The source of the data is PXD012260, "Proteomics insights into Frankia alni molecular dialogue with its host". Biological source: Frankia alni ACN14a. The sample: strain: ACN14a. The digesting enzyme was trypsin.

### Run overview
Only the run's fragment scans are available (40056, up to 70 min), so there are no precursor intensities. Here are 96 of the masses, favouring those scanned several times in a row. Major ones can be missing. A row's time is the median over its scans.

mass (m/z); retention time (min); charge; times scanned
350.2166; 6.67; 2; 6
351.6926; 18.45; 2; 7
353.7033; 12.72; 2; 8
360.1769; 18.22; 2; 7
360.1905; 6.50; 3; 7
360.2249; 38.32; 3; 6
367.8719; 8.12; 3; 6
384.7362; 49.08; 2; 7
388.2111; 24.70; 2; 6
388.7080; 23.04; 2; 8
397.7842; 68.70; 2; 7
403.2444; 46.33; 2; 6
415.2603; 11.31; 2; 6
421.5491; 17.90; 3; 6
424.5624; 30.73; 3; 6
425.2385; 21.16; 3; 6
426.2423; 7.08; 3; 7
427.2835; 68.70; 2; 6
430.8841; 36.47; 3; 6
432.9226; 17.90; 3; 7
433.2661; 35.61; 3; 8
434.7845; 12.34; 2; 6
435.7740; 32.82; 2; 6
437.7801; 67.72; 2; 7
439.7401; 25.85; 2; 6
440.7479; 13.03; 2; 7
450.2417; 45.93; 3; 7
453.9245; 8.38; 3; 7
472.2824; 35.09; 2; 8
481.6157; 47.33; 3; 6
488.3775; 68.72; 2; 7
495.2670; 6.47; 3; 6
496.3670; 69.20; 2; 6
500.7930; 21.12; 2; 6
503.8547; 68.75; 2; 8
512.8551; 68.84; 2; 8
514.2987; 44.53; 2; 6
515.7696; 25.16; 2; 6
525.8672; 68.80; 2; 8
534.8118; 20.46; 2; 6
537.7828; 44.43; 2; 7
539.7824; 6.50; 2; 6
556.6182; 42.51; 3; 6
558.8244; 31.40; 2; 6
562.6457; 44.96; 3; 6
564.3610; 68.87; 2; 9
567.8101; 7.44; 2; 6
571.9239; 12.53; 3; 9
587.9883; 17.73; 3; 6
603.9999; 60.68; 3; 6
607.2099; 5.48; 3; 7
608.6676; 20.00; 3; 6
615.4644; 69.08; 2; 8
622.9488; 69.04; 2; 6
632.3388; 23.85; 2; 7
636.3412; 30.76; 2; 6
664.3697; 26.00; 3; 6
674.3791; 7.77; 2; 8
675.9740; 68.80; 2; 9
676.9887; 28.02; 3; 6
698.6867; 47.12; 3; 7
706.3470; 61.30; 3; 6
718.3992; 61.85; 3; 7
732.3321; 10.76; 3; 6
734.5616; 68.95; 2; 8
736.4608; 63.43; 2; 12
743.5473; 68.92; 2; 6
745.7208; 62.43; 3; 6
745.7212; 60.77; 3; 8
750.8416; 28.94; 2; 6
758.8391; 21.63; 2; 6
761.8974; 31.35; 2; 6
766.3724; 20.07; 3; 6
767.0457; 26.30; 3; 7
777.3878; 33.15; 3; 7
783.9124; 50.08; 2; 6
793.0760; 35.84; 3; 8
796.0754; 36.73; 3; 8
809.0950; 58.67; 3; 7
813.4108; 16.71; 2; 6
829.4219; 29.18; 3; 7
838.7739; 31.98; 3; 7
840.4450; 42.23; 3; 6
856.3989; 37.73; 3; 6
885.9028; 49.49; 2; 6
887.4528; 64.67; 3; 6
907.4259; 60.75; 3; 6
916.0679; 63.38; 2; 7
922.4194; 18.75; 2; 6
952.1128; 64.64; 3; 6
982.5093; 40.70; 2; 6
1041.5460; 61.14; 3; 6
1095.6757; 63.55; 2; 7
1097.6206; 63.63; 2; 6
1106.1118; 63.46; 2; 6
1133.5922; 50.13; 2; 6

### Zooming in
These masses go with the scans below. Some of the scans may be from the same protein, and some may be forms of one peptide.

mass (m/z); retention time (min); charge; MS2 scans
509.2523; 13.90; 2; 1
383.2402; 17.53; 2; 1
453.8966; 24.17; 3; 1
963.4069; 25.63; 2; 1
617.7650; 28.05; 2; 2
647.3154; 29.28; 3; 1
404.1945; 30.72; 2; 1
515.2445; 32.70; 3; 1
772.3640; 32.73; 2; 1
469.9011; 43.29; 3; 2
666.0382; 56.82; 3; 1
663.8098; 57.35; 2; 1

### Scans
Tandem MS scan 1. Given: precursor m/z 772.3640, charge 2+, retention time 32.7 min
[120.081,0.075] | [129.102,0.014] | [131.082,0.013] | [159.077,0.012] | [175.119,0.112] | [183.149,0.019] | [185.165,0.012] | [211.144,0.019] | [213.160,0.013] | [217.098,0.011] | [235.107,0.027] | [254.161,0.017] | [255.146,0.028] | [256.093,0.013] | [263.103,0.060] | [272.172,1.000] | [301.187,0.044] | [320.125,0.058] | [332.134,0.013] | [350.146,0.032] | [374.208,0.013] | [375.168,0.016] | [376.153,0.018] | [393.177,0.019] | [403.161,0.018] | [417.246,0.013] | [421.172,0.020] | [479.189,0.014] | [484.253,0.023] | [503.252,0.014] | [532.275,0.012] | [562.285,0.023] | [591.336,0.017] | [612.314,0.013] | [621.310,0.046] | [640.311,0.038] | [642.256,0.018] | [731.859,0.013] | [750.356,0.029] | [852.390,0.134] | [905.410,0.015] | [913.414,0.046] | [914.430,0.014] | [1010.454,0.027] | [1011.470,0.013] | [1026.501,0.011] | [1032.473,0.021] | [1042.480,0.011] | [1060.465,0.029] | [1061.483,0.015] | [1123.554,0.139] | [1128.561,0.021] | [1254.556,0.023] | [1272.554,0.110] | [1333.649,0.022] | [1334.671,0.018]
Proposed sequence: FDGTPLYEHPDPR
Chance of being right: 99%
Next best: nothing close
Source protein: 1,4-alpha-glucan branching enzyme GlgB (glgB, Q0RDE2)
Annotated peaks:
[120.081,0.075] "imm(F)" | [129.102,0.014] "none" | [131.082,0.013] "internal GT-CO" | [159.077,0.012] "internal GT" | [175.119,0.112] "y1" | [183.149,0.019] "internal PL-CO" | [185.165,0.012] "none" | [211.144,0.019] "internal PL" | [213.160,0.013] "none" | [217.098,0.011] "none" | [235.107,0.027] "a2" | [254.161,0.017] "y2-H2O" | [255.146,0.028] "y2-NH3" | [256.093,0.013] "none" | [263.103,0.060] "b2" | [272.172,1.000] "y2" | [301.187,0.044] "none" | [320.125,0.058] "b3" | [332.134,0.013] "none" | [350.146,0.032] "internal HPD" | [374.208,0.013] "internal PLY" | [375.168,0.016] "none" | [376.153,0.018] "none" | [393.177,0.019] "a4" | [403.161,0.018] "b4-H2O" | [417.246,0.013] "none" | [421.172,0.020] "b4" | [479.189,0.014] "internal EHPD" | [484.253,0.023] "y4" | [503.252,0.014] "internal PLYE" | [532.275,0.012] "none" | [562.285,0.023] "y9++" | [591.336,0.017] "none" | [612.314,0.013] "none" | [621.310,0.046] "y5" | [640.311,0.038] "internal PLYEH" | [642.256,0.018] "none" | [731.859,0.013] "none" | [750.356,0.029] "y6" | [852.390,0.134] "none" | [905.410,0.015] "b8-H2O" | [913.414,0.046] "y7" | [914.430,0.014] "none" | [1010.454,0.027] "none" | [1011.470,0.013] "none" | [1026.501,0.011] "y8" | [1032.473,0.021] "a9" | [1042.480,0.011] "none" | [1060.465,0.029] "b9" | [1061.483,0.015] "none" | [1123.554,0.139] "y9" | [1128.561,0.021] "none" | [1254.556,0.023] "none" | [1272.554,0.110] "b11" | [1333.649,0.022] "none" | [1334.671,0.018] "none"

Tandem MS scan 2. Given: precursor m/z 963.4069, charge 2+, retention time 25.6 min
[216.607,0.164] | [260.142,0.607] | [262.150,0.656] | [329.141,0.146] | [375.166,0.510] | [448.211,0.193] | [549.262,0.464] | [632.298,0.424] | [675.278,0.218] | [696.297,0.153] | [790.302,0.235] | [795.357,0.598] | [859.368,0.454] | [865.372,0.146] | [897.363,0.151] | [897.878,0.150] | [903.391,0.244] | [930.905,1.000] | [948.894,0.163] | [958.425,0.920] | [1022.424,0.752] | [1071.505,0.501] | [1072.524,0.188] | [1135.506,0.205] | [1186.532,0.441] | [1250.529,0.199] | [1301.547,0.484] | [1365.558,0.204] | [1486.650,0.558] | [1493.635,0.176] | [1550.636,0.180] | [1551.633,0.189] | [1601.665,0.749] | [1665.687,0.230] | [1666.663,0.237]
Proposed sequence: MKDGQDDIYYM[Oxidation]TGESR with an M+1 precursor
Chance of being right: 90%
Next best: nothing close
Source protein: Chaperone protein HtpG (htpG, Q0RIP0)
Annotated peaks:
[216.607,0.164] "none" | [260.142,0.607] "b2" | [262.150,0.656] "y2" | [329.141,0.146] "none" | [375.166,0.510] "b3" | [448.211,0.193] "y4" | [549.262,0.464] "y5" | [632.298,0.424] "y6-CH4SO" | [675.278,0.218] "b6" | [696.297,0.153] "y6" | [790.302,0.235] "b7" | [795.357,0.598] "y7-CH4SO" | [859.368,0.454] "y7" | [865.372,0.146] "none" | [897.363,0.151] "none" | [897.878,0.150] "none" | [903.391,0.244] "b8" | [930.905,1.000] "p-CH4SO++" | [948.894,0.163] "none" | [958.425,0.920] "y8-CH4SO" | [1022.424,0.752] "y8" | [1071.505,0.501] "y9-CH4SO" | [1072.524,0.188] "none" | [1135.506,0.205] "y9" | [1186.532,0.441] "y10-CH4SO" | [1250.529,0.199] "y10" | [1301.547,0.484] "none" | [1365.558,0.204] "y11" | [1486.650,0.558] "y13-CH4SO" | [1493.635,0.176] "y12" | [1550.636,0.180] "y13" | [1551.633,0.189] "y13 iso1" | [1601.665,0.749] "y14-CH4SO" | [1665.687,0.230] "y14" | [1666.663,0.237] "none"

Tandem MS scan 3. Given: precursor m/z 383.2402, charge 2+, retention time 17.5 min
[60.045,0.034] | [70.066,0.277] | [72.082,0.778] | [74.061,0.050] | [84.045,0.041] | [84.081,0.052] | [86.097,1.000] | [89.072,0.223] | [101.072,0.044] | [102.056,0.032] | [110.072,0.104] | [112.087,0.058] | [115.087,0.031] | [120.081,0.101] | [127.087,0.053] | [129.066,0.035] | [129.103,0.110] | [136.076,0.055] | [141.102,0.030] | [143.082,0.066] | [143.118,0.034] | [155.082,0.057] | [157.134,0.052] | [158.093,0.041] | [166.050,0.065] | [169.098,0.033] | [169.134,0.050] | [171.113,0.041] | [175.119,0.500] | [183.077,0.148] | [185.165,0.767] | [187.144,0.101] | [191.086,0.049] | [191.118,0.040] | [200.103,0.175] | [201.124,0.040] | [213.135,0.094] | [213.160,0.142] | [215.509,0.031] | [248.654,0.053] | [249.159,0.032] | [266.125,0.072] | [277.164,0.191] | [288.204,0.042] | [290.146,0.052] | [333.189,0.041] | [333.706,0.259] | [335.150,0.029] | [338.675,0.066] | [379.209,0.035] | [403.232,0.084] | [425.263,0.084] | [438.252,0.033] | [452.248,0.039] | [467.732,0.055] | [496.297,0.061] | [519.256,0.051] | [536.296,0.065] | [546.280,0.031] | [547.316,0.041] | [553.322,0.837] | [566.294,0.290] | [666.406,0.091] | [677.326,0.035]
Proposed sequence: VLGAHLR
Chance of being right: 99%
Next best: nothing close
Source protein: 1,4-alpha-glucan branching enzyme GlgB (glgB, Q0RDE2)
Annotated peaks:
[60.045,0.034] "none" | [70.066,0.277] "none" | [72.082,0.778] "imm(V)" | [74.061,0.050] "none" | [84.045,0.041] "none" | [84.081,0.052] "none" | [86.097,1.000] "imm(L/I)" | [89.072,0.223] "none" | [101.072,0.044] "internal GA-CO" | [102.056,0.032] "none" | [110.072,0.104] "imm(H)" | [112.087,0.058] "imm(R-NH3)" | [115.087,0.031] "none" | [120.081,0.101] "none" | [127.087,0.053] "none" | [129.066,0.035] "internal GA" | [129.103,0.110] "none" | [136.076,0.055] "none" | [141.102,0.030] "none" | [143.082,0.066] "none" | [143.118,0.034] "internal LG-CO" | [155.082,0.057] "none" | [157.134,0.052] "none" | [158.093,0.041] "y1-NH3" | [166.050,0.065] "none" | [169.098,0.033] "none" | [169.134,0.050] "none" | [171.113,0.041] "internal LG" | [175.119,0.500] "y1" | [183.077,0.148] "none" | [185.165,0.767] "a2" | [187.144,0.101] "none" | [191.086,0.049] "none" | [191.118,0.040] "none" | [200.103,0.175] "none" | [201.124,0.040] "none" | [213.135,0.094] "none" | [213.160,0.142] "b2" | [215.509,0.031] "none" | [248.654,0.053] "y4++" | [249.159,0.032] "none" | [266.125,0.072] "internal GAH" | [277.164,0.191] "y5++" | [288.204,0.042] "y2" | [290.146,0.052] "none" | [333.189,0.041] "none" | [333.706,0.259] "y6++" | [335.150,0.029] "none" | [338.675,0.066] "none" | [379.209,0.035] "internal LGAH" | [403.232,0.084] "none" | [425.263,0.084] "y3" | [438.252,0.033] "none" | [452.248,0.039] "none" | [467.732,0.055] "none" | [496.297,0.061] "y4" | [519.256,0.051] "none" | [536.296,0.065] "y5-NH3" | [546.280,0.031] "none" | [547.316,0.041] "none" | [553.322,0.837] "y5" | [566.294,0.290] "none" | [666.406,0.091] "y6" | [677.326,0.035] "none"

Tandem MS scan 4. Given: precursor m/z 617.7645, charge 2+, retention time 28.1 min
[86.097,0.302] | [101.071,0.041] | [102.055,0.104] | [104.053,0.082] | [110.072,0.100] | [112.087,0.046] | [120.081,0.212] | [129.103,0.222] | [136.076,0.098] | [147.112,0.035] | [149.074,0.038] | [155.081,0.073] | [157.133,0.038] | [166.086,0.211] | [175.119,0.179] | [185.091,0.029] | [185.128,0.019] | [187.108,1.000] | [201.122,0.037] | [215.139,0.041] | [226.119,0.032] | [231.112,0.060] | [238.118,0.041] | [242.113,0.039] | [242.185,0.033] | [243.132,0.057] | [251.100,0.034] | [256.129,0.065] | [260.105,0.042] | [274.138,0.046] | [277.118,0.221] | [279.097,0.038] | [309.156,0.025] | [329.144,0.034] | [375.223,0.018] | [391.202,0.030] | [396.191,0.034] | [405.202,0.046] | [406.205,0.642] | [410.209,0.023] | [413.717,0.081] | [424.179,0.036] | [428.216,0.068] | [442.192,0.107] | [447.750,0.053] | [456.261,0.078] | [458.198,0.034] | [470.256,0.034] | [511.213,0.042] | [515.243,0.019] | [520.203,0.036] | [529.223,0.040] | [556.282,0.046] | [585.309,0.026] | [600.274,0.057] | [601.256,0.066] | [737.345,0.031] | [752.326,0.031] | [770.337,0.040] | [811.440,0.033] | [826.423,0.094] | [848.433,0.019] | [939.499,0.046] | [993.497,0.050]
Proposed sequence: YDPGTADSPGSPA
Chance of being right: 90%
Next best: nothing close
Source protein: 1,4-alpha-glucan branching enzyme GlgB (glgB, Q0RDE2)
Annotated peaks:
[86.097,0.302] "none" | [101.071,0.041] "none" | [102.055,0.104] "none" | [104.053,0.082] "none" | [110.072,0.100] "none" | [112.087,0.046] "none" | [120.081,0.212] "none" | [129.103,0.222] "none" | [136.076,0.098] "imm(Y)" | [147.112,0.035] "none" | [149.074,0.038] "none" | [155.081,0.073] "none" | [157.133,0.038] "none" | [166.086,0.211] "none" | [175.119,0.179] "none" | [185.091,0.029] "none" | [185.128,0.019] "none" | [187.108,1.000] "y2" | [201.122,0.037] "none" | [215.139,0.041] "none" | [226.119,0.032] "none" | [231.112,0.060] "none" | [238.118,0.041] "none" | [242.113,0.039] "internal SPG" | [242.185,0.033] "none" | [243.132,0.057] "none" | [251.100,0.034] "a2" | [256.129,0.065] "y3-H2O" | [260.105,0.042] "none" | [274.138,0.046] "y3" | [277.118,0.221] "none" | [279.097,0.038] "b2" | [309.156,0.025] "none" | [329.144,0.034] "internal SPGS" | [375.223,0.018] "none" | [391.202,0.030] "none" | [396.191,0.034] "none" | [405.202,0.046] "none" | [406.205,0.642] "none" | [410.209,0.023] "y5-H2O" | [413.717,0.081] "none" | [424.179,0.036] "none" | [428.216,0.068] "y5" | [442.192,0.107] "internal PGTAD" | [447.750,0.053] "none" | [456.261,0.078] "none" | [458.198,0.034] "none" | [470.256,0.034] "none" | [511.213,0.042] "none" | [515.243,0.019] "y6" | [520.203,0.036] "none" | [529.223,0.040] "internal PGTADS" | [556.282,0.046] "none" | [585.309,0.026] "none" | [600.274,0.057] "none" | [601.256,0.066] "none" | [737.345,0.031] "none" | [752.326,0.031] "none" | [770.337,0.040] "none" | [811.440,0.033] "none" | [826.423,0.094] "none" | [848.433,0.019] "none" | [939.499,0.046] "none" | [993.497,0.050] "none"

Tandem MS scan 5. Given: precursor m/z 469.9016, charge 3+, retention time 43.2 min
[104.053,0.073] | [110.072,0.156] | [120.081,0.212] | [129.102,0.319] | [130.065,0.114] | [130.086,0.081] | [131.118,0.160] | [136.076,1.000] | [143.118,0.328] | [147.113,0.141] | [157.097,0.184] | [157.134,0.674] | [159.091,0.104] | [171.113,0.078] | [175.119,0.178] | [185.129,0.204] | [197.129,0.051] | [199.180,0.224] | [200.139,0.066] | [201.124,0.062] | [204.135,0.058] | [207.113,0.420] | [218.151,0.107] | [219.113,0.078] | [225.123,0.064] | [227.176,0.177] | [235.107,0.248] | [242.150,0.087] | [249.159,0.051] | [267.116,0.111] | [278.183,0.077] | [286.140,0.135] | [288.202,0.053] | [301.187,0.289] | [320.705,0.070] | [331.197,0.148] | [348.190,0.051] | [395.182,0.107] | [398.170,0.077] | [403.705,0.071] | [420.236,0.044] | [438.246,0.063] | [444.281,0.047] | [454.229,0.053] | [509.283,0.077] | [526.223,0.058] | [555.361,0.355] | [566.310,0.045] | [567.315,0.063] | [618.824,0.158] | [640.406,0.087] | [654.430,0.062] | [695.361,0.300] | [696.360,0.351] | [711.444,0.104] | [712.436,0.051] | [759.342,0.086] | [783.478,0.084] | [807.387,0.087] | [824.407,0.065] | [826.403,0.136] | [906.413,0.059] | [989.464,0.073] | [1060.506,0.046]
Proposed sequence: ALYAYMWAHPGK
Chance of being right: 99%
Next best: nothing close
Source protein: 1,4-alpha-glucan branching enzyme GlgB (glgB, Q0RDE2)
Annotated peaks:
[104.053,0.073] "imm(M)" | [110.072,0.156] "imm(H)" | [120.081,0.212] "none" | [129.102,0.319] "y1-H2O" | [130.065,0.114] "none" | [130.086,0.081] "y1-NH3" | [131.118,0.160] "none" | [136.076,1.000] "imm(Y)" | [143.118,0.328] "none" | [147.113,0.141] "y1" | [157.097,0.184] "none" | [157.134,0.674] "a2" | [159.091,0.104] "imm(W)" | [171.113,0.078] "none" | [175.119,0.178] "none" | [185.129,0.204] "b2" | [197.129,0.051] "none" | [199.180,0.224] "none" | [200.139,0.066] "none" | [201.124,0.062] "none" | [204.135,0.058] "y2" | [207.113,0.420] "none" | [218.151,0.107] "none" | [219.113,0.078] "none" | [225.123,0.064] "none" | [227.176,0.177] "none" | [235.107,0.248] "none" | [242.150,0.087] "none" | [249.159,0.051] "none" | [267.116,0.111] "none" | [278.183,0.077] "none" | [286.140,0.135] "none" | [288.202,0.053] "none" | [301.187,0.289] "y3" | [320.705,0.070] "none" | [331.197,0.148] "none" | [348.190,0.051] "b3" | [395.182,0.107] "internal WAH" | [398.170,0.077] "internal YAY" | [403.705,0.071] "none" | [420.236,0.044] "y4-H2O" | [438.246,0.063] "y4" | [444.281,0.047] "none" | [454.229,0.053] "none" | [509.283,0.077] "y5" | [526.223,0.058] "internal MWAH" | [555.361,0.355] "none" | [566.310,0.045] "none" | [567.315,0.063] "none" | [618.824,0.158] "none" | [640.406,0.087] "none" | [654.430,0.062] "none" | [695.361,0.300] "y6" | [696.360,0.351] "none" | [711.444,0.104] "none" | [712.436,0.051] "none" | [759.342,0.086] "none" | [783.478,0.084] "none" | [807.387,0.087] "none" | [824.407,0.065] "none" | [826.403,0.136] "y7" | [906.413,0.059] "none" | [989.464,0.073] "y8" | [1060.506,0.046] "y9"
Probably co-isolated: GVEVPAVLR, 2+, precursor 470.28. Ions: b2 157.097, y1 175.119, b3 286.140, y2 288.202, y5 555.361, y6 654.430, y7 783.478

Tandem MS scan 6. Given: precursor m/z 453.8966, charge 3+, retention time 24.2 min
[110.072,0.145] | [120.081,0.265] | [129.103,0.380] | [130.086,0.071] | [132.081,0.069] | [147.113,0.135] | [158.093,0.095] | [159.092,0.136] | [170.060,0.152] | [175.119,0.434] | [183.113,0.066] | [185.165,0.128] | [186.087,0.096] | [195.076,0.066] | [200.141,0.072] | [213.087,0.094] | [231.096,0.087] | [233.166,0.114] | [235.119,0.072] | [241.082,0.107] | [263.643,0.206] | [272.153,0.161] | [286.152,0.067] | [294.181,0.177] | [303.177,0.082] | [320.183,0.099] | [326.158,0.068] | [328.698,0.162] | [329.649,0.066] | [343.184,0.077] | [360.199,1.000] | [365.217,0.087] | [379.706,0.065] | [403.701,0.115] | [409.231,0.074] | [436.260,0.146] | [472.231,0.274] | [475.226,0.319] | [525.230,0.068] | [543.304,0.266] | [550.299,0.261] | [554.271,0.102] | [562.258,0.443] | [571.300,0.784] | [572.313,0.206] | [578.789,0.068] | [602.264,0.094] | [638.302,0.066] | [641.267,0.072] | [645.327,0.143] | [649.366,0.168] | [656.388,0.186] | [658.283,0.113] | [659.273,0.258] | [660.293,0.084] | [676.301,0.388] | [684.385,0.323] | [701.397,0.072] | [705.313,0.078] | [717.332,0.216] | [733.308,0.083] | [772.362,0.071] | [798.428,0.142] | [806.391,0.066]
Proposed sequence: WREVLNSDGQR
Chance of being right: 99%
Next best: nothing close
Source protein: 1,4-alpha-glucan branching enzyme GlgB (glgB, Q0RDE2)
Annotated peaks:
[110.072,0.145] "none" | [120.081,0.265] "none" | [129.103,0.380] "none" | [130.086,0.071] "none" | [132.081,0.069] "none" | [147.113,0.135] "none" | [158.093,0.095] "y1-NH3" | [159.092,0.136] "imm(W)" | [170.060,0.152] "none" | [175.119,0.434] "y1" | [183.113,0.066] "none" | [185.165,0.128] "none" | [186.087,0.096] "internal GQ" | [195.076,0.066] "none" | [200.141,0.072] "none" | [213.087,0.094] "none" | [231.096,0.087] "none" | [233.166,0.114] "none" | [235.119,0.072] "none" | [241.082,0.107] "none" | [263.643,0.206] "none" | [272.153,0.161] "none" | [286.152,0.067] "b4++" | [294.181,0.177] "none" | [303.177,0.082] "y2" | [320.183,0.099] "none" | [326.158,0.068] "b2-NH3" | [328.698,0.162] "none" | [329.649,0.066] "y6-H2O++" | [343.184,0.077] "b2" | [360.199,1.000] "y3" | [365.217,0.087] "none" | [379.706,0.065] "none" | [403.701,0.115] "none" | [409.231,0.074] "none" | [436.260,0.146] "none" | [472.231,0.274] "b3" | [475.226,0.319] "y4" | [525.230,0.068] "none" | [543.304,0.266] "a4" | [550.299,0.261] "none" | [554.271,0.102] "b4-NH3" | [562.258,0.443] "y5" | [571.300,0.784] "b4" | [572.313,0.206] "none" | [578.789,0.068] "y10-NH3++" | [602.264,0.094] "none" | [638.302,0.066] "none" | [641.267,0.072] "none" | [645.327,0.143] "none" | [649.366,0.168] "none" | [656.388,0.186] "a5" | [658.283,0.113] "none" | [659.273,0.258] "y6-NH3" | [660.293,0.084] "none" | [676.301,0.388] "y6" | [684.385,0.323] "b5" | [701.397,0.072] "none" | [705.313,0.078] "none" | [717.332,0.216] "none" | [733.308,0.083] "none" | [772.362,0.071] "y7-NH3" | [798.428,0.142] "b6" | [806.391,0.066] "none"

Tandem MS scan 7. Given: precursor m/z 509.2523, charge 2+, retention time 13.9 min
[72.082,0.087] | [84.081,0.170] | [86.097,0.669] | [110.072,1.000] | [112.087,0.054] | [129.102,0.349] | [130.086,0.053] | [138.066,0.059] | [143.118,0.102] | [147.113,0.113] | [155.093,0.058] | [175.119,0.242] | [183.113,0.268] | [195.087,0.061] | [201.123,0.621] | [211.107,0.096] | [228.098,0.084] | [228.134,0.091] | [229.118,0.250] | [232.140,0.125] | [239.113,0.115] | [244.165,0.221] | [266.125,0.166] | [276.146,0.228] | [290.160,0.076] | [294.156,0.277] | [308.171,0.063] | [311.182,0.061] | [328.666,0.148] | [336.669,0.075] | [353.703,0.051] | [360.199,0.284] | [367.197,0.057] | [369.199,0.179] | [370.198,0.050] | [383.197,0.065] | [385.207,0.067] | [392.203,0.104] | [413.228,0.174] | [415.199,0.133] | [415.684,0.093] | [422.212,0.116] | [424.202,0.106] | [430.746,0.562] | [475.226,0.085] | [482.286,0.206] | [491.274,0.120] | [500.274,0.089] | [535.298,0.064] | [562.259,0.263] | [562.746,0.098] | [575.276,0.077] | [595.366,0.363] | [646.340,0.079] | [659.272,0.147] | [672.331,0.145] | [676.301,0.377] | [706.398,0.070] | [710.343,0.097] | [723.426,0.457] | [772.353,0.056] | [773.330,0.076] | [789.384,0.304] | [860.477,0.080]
Relative to scan 6, the neutral mass is about 342.18 Da lighter. Recurring here: scan 6's y1, y3, y4, y5 and y6. Moved by the same mass: that scan's b4 to 229.118 (b2 here).
Proposed sequence: EVLNSDGQR
Chance of being right: 99%
Next best: nothing close
Source protein: 1,4-alpha-glucan branching enzyme GlgB (glgB, Q0RDE2)
Annotated peaks:
[72.082,0.087] "imm(V)" | [84.081,0.170] "none" | [86.097,0.669] "imm(L/I)" | [110.072,1.000] "none" | [112.087,0.054] "imm(R-NH3)" | [129.102,0.349] "none" | [130.086,0.053] "none" | [138.066,0.059] "none" | [143.118,0.102] "none" | [147.113,0.113] "none" | [155.093,0.058] "none" | [175.119,0.242] "y1" | [183.113,0.268] "none" | [195.087,0.061] "none" | [201.123,0.621] "a2" | [211.107,0.096] "b2-H2O" | [228.098,0.084] "none" | [228.134,0.091] "none" | [229.118,0.250] "b2" | [232.140,0.125] "none" | [239.113,0.115] "none" | [244.165,0.221] "none" | [266.125,0.166] "none" | [276.146,0.228] "none" | [290.160,0.076] "none" | [294.156,0.277] "none" | [308.171,0.063] "none" | [311.182,0.061] "none" | [328.666,0.148] "none" | [336.669,0.075] "none" | [353.703,0.051] "none" | [360.199,0.284] "y3" | [367.197,0.057] "none" | [369.199,0.179] "none" | [370.198,0.050] "none" | [383.197,0.065] "none" | [385.207,0.067] "none" | [392.203,0.104] "none" | [413.228,0.174] "none" | [415.199,0.133] "none" | [415.684,0.093] "none" | [422.212,0.116] "none" | [424.202,0.106] "none" | [430.746,0.562] "none" | [475.226,0.085] "y4" | [482.286,0.206] "none" | [491.274,0.120] "none" | [500.274,0.089] "none" | [535.298,0.064] "none" | [562.259,0.263] "y5" | [562.746,0.098] "none" | [575.276,0.077] "none" | [595.366,0.363] "none" | [646.340,0.079] "none" | [659.272,0.147] "y6-NH3" | [672.331,0.145] "none" | [676.301,0.377] "y6" | [706.398,0.070] "none" | [710.343,0.097] "none" | [723.426,0.457] "none" | [772.353,0.056] "y7-NH3" | [773.330,0.076] "none" | [789.384,0.304] "y7" | [860.477,0.080] "none"
Probably co-isolated: GVHQLLHGR, 2+, precursor 508.79. Ions: y2 232.140, b3 294.156, y3 369.199, b4 422.212, y4 482.286, b5 535.298, y5 595.366, y6 723.426

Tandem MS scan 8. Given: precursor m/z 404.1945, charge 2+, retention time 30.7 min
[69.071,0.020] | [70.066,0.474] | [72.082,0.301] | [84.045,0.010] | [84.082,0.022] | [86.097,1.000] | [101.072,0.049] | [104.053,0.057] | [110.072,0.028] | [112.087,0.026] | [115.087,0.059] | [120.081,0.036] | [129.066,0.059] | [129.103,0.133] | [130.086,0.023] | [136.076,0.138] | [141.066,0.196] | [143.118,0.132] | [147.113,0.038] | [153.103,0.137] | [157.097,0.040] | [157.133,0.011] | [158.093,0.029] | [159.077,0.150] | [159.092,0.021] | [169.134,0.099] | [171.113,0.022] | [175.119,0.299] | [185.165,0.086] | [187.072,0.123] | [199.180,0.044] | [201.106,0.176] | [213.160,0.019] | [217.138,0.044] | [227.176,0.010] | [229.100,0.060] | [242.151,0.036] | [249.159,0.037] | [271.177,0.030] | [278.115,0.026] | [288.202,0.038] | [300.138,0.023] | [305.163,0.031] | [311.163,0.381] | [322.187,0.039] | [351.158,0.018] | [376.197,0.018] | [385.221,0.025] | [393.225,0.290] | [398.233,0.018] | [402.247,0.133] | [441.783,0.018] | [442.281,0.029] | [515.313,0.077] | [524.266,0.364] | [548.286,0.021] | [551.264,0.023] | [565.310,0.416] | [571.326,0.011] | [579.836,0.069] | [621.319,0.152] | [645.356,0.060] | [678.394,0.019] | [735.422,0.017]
Proposed sequence: ADPMAFR
Chance of being right: 99%
Next best: nothing close
Source protein: 1,4-alpha-glucan branching enzyme GlgB (glgB, Q0RDE2)
Annotated peaks:
[69.071,0.020] "none" | [70.066,0.474] "imm(P)" | [72.082,0.301] "none" | [84.045,0.010] "none" | [84.082,0.022] "none" | [86.097,1.000] "none" | [101.072,0.049] "none" | [104.053,0.057] "imm(M)" | [110.072,0.028] "none" | [112.087,0.026] "imm(R-NH3)" | [115.087,0.059] "none" | [120.081,0.036] "imm(F)" | [129.066,0.059] "none" | [129.103,0.133] "none" | [130.086,0.023] "none" | [136.076,0.138] "none" | [141.066,0.196] "none" | [143.118,0.132] "none" | [147.113,0.038] "none" | [153.103,0.137] "none" | [157.097,0.040] "none" | [157.133,0.011] "none" | [158.093,0.029] "y1-NH3" | [159.077,0.150] "a2" | [159.092,0.021] "none" | [169.134,0.099] "none" | [171.113,0.022] "none" | [175.119,0.299] "y1" | [185.165,0.086] "none" | [187.072,0.123] "b2" | [199.180,0.044] "none" | [201.106,0.176] "none" | [213.160,0.019] "none" | [217.138,0.044] "none" | [227.176,0.010] "none" | [229.100,0.060] "none" | [242.151,0.036] "none" | [249.159,0.037] "none" | [271.177,0.030] "none" | [278.115,0.026] "none" | [288.202,0.038] "none" | [300.138,0.023] "internal PMA" | [305.163,0.031] "y2-NH3" | [311.163,0.381] "y5++" | [322.187,0.039] "y2" | [351.158,0.018] "none" | [376.197,0.018] "y3-NH3" | [385.221,0.025] "none" | [393.225,0.290] "y3" | [398.233,0.018] "none" | [402.247,0.133] "none" | [441.783,0.018] "none" | [442.281,0.029] "none" | [515.313,0.077] "none" | [524.266,0.364] "y4" | [548.286,0.021] "none" | [551.264,0.023] "none" | [565.310,0.416] "none" | [571.326,0.011] "none" | [579.836,0.069] "none" | [621.319,0.152] "y5" | [645.356,0.060] "none" | [678.394,0.019] "none" | [735.422,0.017] "none"

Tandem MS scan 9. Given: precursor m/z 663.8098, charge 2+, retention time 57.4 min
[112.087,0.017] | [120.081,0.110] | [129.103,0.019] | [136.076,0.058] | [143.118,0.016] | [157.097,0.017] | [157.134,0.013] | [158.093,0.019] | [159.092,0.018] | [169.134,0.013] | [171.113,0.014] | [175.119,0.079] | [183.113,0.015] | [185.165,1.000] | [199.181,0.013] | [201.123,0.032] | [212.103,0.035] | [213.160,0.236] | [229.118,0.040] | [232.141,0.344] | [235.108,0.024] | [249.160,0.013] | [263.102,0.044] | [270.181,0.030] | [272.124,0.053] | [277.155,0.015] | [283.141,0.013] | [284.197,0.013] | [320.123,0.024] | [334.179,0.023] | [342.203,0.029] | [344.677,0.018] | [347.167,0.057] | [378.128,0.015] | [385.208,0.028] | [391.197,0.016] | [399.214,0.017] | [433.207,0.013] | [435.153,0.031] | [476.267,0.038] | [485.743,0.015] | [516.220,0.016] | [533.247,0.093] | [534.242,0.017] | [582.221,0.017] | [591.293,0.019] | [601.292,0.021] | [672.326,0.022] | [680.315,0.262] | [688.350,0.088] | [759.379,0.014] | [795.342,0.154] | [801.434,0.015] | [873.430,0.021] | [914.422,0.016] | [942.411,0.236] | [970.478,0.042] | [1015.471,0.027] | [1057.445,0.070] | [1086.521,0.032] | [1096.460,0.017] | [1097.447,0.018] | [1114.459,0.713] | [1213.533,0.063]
Proposed sequence: LVGDFDFWDGR
Chance of being right: 99%
Next best: nothing close
Source protein: 1,4-alpha-glucan branching enzyme GlgB (glgB, Q0RDE2)
Annotated peaks:
[112.087,0.017] "imm(R-NH3)" | [120.081,0.110] "imm(F)" | [129.103,0.019] "internal VG-CO" | [136.076,0.058] "none" | [143.118,0.016] "none" | [157.097,0.017] "internal VG" | [157.134,0.013] "none" | [158.093,0.019] "y1-NH3" | [159.092,0.018] "imm(W)" | [169.134,0.013] "none" | [171.113,0.014] "none" | [175.119,0.079] "y1" | [183.113,0.015] "none" | [185.165,1.000] "a2" | [199.181,0.013] "none" | [201.123,0.032] "none" | [212.103,0.035] "none" | [213.160,0.236] "b2" | [229.118,0.040] "none" | [232.141,0.344] "y2" | [235.108,0.024] "internal DF-CO" | [249.160,0.013] "none" | [263.102,0.044] "internal DF" | [270.181,0.030] "b3" | [272.124,0.053] "internal VGD" | [277.155,0.015] "none" | [283.141,0.013] "none" | [284.197,0.013] "none" | [320.123,0.024] "internal GDF" | [334.179,0.023] "none" | [342.203,0.029] "none" | [344.677,0.018] "none" | [347.167,0.057] "y3" | [378.128,0.015] "internal DFD" | [385.208,0.028] "b4" | [391.197,0.016] "none" | [399.214,0.017] "none" | [433.207,0.013] "none" | [435.153,0.031] "internal GDFD" | [476.267,0.038] "none" | [485.743,0.015] "none" | [516.220,0.016] "y4-NH3" | [533.247,0.093] "y4" | [534.242,0.017] "none" | [582.221,0.017] "none" | [591.293,0.019] "none" | [601.292,0.021] "none" | [672.326,0.022] "none" | [680.315,0.262] "y5" | [688.350,0.088] "none" | [759.379,0.014] "none" | [795.342,0.154] "y6" | [801.434,0.015] "none" | [873.430,0.021] "none" | [914.422,0.016] "none" | [942.411,0.236] "y7" | [970.478,0.042] "none" | [1015.471,0.027] "none" | [1057.445,0.070] "y8" | [1086.521,0.032] "none" | [1096.460,0.017] "none" | [1097.447,0.018] "none" | [1114.459,0.713] "y9" | [1213.533,0.063] "y10"

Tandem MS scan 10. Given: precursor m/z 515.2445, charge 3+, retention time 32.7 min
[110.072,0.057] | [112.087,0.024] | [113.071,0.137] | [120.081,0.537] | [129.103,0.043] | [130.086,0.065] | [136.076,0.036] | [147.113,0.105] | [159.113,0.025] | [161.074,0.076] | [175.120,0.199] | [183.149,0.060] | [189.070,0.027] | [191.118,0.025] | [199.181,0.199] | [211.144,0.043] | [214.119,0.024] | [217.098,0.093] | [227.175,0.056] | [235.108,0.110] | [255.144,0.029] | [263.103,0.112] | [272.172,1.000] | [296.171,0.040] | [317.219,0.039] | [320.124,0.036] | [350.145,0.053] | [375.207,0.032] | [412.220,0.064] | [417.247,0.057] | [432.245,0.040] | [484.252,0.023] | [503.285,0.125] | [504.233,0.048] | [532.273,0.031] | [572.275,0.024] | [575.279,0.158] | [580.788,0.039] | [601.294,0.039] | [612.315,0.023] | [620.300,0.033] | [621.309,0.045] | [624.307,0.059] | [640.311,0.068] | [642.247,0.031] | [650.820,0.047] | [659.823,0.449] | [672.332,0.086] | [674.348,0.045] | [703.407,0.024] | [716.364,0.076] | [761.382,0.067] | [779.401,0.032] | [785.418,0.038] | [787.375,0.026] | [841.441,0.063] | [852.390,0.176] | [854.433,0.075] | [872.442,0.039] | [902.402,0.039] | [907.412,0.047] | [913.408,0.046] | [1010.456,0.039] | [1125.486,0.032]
The same neutral mass as scan 1, in a different charge state and at about the same time. Shared peaks include that scan's b2, b3, y1, y2, y4, y5 and y7.
Proposed sequence: FDGTPLYEHPDPR
Chance of being right: 99%
Next best: nothing close
Source protein: 1,4-alpha-glucan branching enzyme GlgB (glgB, Q0RDE2)
Annotated peaks:
[110.072,0.057] "imm(H)" | [112.087,0.024] "imm(R-NH3)" | [113.071,0.137] "none" | [120.081,0.537] "imm(F)" | [129.103,0.043] "none" | [130.086,0.065] "none" | [136.076,0.036] "imm(Y)" | [147.113,0.105] "none" | [159.113,0.025] "none" | [161.074,0.076] "none" | [175.120,0.199] "y1" | [183.149,0.060] "none" | [189.070,0.027] "none" | [191.118,0.025] "none" | [199.181,0.199] "none" | [211.144,0.043] "none" | [214.119,0.024] "none" | [217.098,0.093] "none" | [227.175,0.056] "none" | [235.108,0.110] "a2" | [255.144,0.029] "y2-NH3" | [263.103,0.112] "b2" | [272.172,1.000] "y2" | [296.171,0.040] "none" | [317.219,0.039] "none" | [320.124,0.036] "b3" | [350.145,0.053] "internal HPD" | [375.207,0.032] "none" | [412.220,0.064] "none" | [417.247,0.057] "none" | [432.245,0.040] "none" | [484.252,0.023] "y4" | [503.285,0.125] "none" | [504.233,0.048] "none" | [532.273,0.031] "none" | [572.275,0.024] "none" | [575.279,0.158] "none" | [580.788,0.039] "none" | [601.294,0.039] "none" | [612.315,0.023] "none" | [620.300,0.033] "none" | [621.309,0.045] "y5" | [624.307,0.059] "none" | [640.311,0.068] "internal PLYEH" | [642.247,0.031] "none" | [650.820,0.047] "none" | [659.823,0.449] "none" | [672.332,0.086] "none" | [674.348,0.045] "none" | [703.407,0.024] "none" | [716.364,0.076] "none" | [761.382,0.067] "none" | [779.401,0.032] "none" | [785.418,0.038] "none" | [787.375,0.026] "none" | [841.441,0.063] "none" | [852.390,0.176] "none" | [854.433,0.075] "none" | [872.442,0.039] "none" | [902.402,0.039] "none" | [907.412,0.047] "none" | [913.408,0.046] "y7" | [1010.456,0.039] "none" | [1125.486,0.032] "none"

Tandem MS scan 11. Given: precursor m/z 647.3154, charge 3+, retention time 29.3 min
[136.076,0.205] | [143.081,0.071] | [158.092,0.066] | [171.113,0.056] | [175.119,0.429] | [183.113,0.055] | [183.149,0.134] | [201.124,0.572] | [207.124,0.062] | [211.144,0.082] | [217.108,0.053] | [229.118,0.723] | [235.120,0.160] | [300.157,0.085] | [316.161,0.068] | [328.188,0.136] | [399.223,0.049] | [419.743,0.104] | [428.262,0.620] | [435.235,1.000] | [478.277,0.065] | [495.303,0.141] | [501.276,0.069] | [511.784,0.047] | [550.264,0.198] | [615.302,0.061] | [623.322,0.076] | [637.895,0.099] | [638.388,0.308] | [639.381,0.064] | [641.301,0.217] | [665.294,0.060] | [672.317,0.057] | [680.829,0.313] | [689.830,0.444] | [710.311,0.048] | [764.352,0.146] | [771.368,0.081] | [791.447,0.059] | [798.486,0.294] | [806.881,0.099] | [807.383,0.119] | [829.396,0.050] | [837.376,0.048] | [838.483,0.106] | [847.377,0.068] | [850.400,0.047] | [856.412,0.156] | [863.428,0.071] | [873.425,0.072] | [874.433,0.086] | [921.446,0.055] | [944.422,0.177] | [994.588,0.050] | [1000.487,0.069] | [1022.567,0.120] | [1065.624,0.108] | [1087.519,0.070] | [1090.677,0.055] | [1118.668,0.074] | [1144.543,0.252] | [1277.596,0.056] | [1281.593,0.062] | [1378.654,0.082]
Proposed sequence: VEVAYPHGSHVVDDPYR
Chance of being right: 99%
Next best: nothing close
Source protein: 1,4-alpha-glucan branching enzyme GlgB (glgB, Q0RDE2)
Annotated peaks:
[136.076,0.205] "imm(Y)" | [143.081,0.071] "none" | [158.092,0.066] "y1-NH3" | [171.113,0.056] "internal VA" | [175.119,0.429] "y1" | [183.113,0.055] "none" | [183.149,0.134] "none" | [201.124,0.572] "a2" | [207.124,0.062] "internal PH-CO" | [211.144,0.082] "none" | [217.108,0.053] "none" | [229.118,0.723] "b2" | [235.120,0.160] "internal PH" | [300.157,0.085] "internal EVA" | [316.161,0.068] "none" | [328.188,0.136] "b3" | [399.223,0.049] "b4" | [419.743,0.104] "none" | [428.262,0.620] "none" | [435.235,1.000] "y3" | [478.277,0.065] "none" | [495.303,0.141] "none" | [501.276,0.069] "none" | [511.784,0.047] "none" | [550.264,0.198] "y4" | [615.302,0.061] "internal PHGSHV" | [623.322,0.076] "none" | [637.895,0.099] "none" | [638.388,0.308] "none" | [639.381,0.064] "none" | [641.301,0.217] "y11++" | [665.294,0.060] "y5" | [672.317,0.057] "none" | [680.829,0.313] "y12-H2O++" | [689.830,0.444] "y12++" | [710.311,0.048] "none" | [764.352,0.146] "y6" | [771.368,0.081] "y13++" | [791.447,0.059] "none" | [798.486,0.294] "none" | [806.881,0.099] "y14++" | [807.383,0.119] "y14++ iso1" | [829.396,0.050] "none" | [837.376,0.048] "none" | [838.483,0.106] "none" | [847.377,0.068] "none" | [850.400,0.047] "none" | [856.412,0.156] "y15++" | [863.428,0.071] "y7" | [873.425,0.072] "none" | [874.433,0.086] "none" | [921.446,0.055] "none" | [944.422,0.177] "none" | [994.588,0.050] "none" | [1000.487,0.069] "y8" | [1022.567,0.120] "none" | [1065.624,0.108] "none" | [1087.519,0.070] "y9" | [1090.677,0.055] "none" | [1118.668,0.074] "none" | [1144.543,0.252] "y10" | [1277.596,0.056] "none" | [1281.593,0.062] "y11" | [1378.654,0.082] "y12"

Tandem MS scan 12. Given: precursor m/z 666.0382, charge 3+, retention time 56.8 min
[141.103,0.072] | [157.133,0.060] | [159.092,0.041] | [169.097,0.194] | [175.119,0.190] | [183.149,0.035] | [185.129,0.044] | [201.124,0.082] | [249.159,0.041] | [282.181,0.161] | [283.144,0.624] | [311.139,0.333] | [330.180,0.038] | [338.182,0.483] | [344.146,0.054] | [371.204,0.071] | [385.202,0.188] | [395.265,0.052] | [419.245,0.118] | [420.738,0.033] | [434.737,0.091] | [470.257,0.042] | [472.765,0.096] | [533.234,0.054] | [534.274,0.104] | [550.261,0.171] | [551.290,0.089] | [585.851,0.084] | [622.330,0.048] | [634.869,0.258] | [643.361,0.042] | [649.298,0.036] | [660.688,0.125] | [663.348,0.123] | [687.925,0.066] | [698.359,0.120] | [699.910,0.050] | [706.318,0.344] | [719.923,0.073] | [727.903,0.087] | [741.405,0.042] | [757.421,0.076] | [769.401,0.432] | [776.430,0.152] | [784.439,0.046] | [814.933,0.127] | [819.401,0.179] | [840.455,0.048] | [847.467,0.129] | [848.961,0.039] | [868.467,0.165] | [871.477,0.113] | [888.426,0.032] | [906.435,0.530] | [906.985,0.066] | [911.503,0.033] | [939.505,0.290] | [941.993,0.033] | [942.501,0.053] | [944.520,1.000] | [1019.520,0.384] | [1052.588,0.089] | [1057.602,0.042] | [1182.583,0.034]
Proposed sequence: LHSGGVFAVALPAILPDYR
Chance of being right: 99%
Next best: nothing close
Source protein: 1,4-alpha-glucan branching enzyme GlgB (glgB, Q0RDE2)
Annotated peaks:
[141.103,0.072] "internal PA-CO" | [157.133,0.060] "internal AL-CO" | [159.092,0.041] "none" | [169.097,0.194] "internal PA" | [175.119,0.190] "y1" | [183.149,0.035] "none" | [185.129,0.044] "internal AL" | [201.124,0.082] "none" | [249.159,0.041] "none" | [282.181,0.161] "internal ALP" | [283.144,0.624] "none" | [311.139,0.333] "none" | [330.180,0.038] "none" | [338.182,0.483] "b3" | [344.146,0.054] "none" | [371.204,0.071] "none" | [385.202,0.188] "b8++" | [395.265,0.052] "internal LPAI" | [419.245,0.118] "none" | [420.738,0.033] "none" | [434.737,0.091] "b9++" | [470.257,0.042] "b10++" | [472.765,0.096] "y8++" | [533.234,0.054] "y4-NH3" | [534.274,0.104] "none" | [550.261,0.171] "y4" | [551.290,0.089] "b6" | [585.851,0.084] "none" | [622.330,0.048] "none" | [634.869,0.258] "none" | [643.361,0.042] "none" | [649.298,0.036] "none" | [660.688,0.125] "none" | [663.348,0.123] "y5" | [687.925,0.066] "none" | [698.359,0.120] "b7" | [699.910,0.050] "none" | [706.318,0.344] "none" | [719.923,0.073] "none" | [727.903,0.087] "none" | [741.405,0.042] "a8" | [757.421,0.076] "none" | [769.401,0.432] "b8" | [776.430,0.152] "y6" | [784.439,0.046] "none" | [814.933,0.127] "none" | [819.401,0.179] "none" | [840.455,0.048] "none" | [847.467,0.129] "y7" | [848.961,0.039] "none" | [868.467,0.165] "b9" | [871.477,0.113] "none" | [888.426,0.032] "none" | [906.435,0.530] "none" | [906.985,0.066] "none" | [911.503,0.033] "b18++" | [939.505,0.290] "b10" | [941.993,0.033] "none" | [942.501,0.053] "none" | [944.520,1.000] "y8" | [1019.520,0.384] "none" | [1052.588,0.089] "b11" | [1057.602,0.042] "y9" | [1182.583,0.034] "none"

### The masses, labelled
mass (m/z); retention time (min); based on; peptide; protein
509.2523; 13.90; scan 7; EVLNSDGQR; glgB
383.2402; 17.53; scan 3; VLGAHLR; glgB
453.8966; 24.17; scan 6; WREVLNSDGQR; glgB
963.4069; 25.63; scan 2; MKDGQDDIYYM[Oxidation]TGESR with an M+1 precursor; htpG
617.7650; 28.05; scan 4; YDPGTADSPGSPA; glgB
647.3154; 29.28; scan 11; VEVAYPHGSHVVDDPYR; glgB
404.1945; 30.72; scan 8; ADPMAFR; glgB
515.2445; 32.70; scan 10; FDGTPLYEHPDPR; glgB
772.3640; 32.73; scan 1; FDGTPLYEHPDPR; glgB
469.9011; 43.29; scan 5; ALYAYMWAHPGK; glgB
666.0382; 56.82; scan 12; LHSGGVFAVALPAILPDYR; glgB
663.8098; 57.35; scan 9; LVGDFDFWDGR; glgB

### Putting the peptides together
- Scans 1, 3, 4, 5, 6, 7, 8, 9, 10, 11 and 12: 10 peptides of 1,4-alpha-glucan branching enzyme GlgB (glgB, Q0RDE2). These scans cover residues 144-179, 203-209, 236-246, 287-293, 432-444, 633-644, 774-784 and 824-836 of its 836 residues.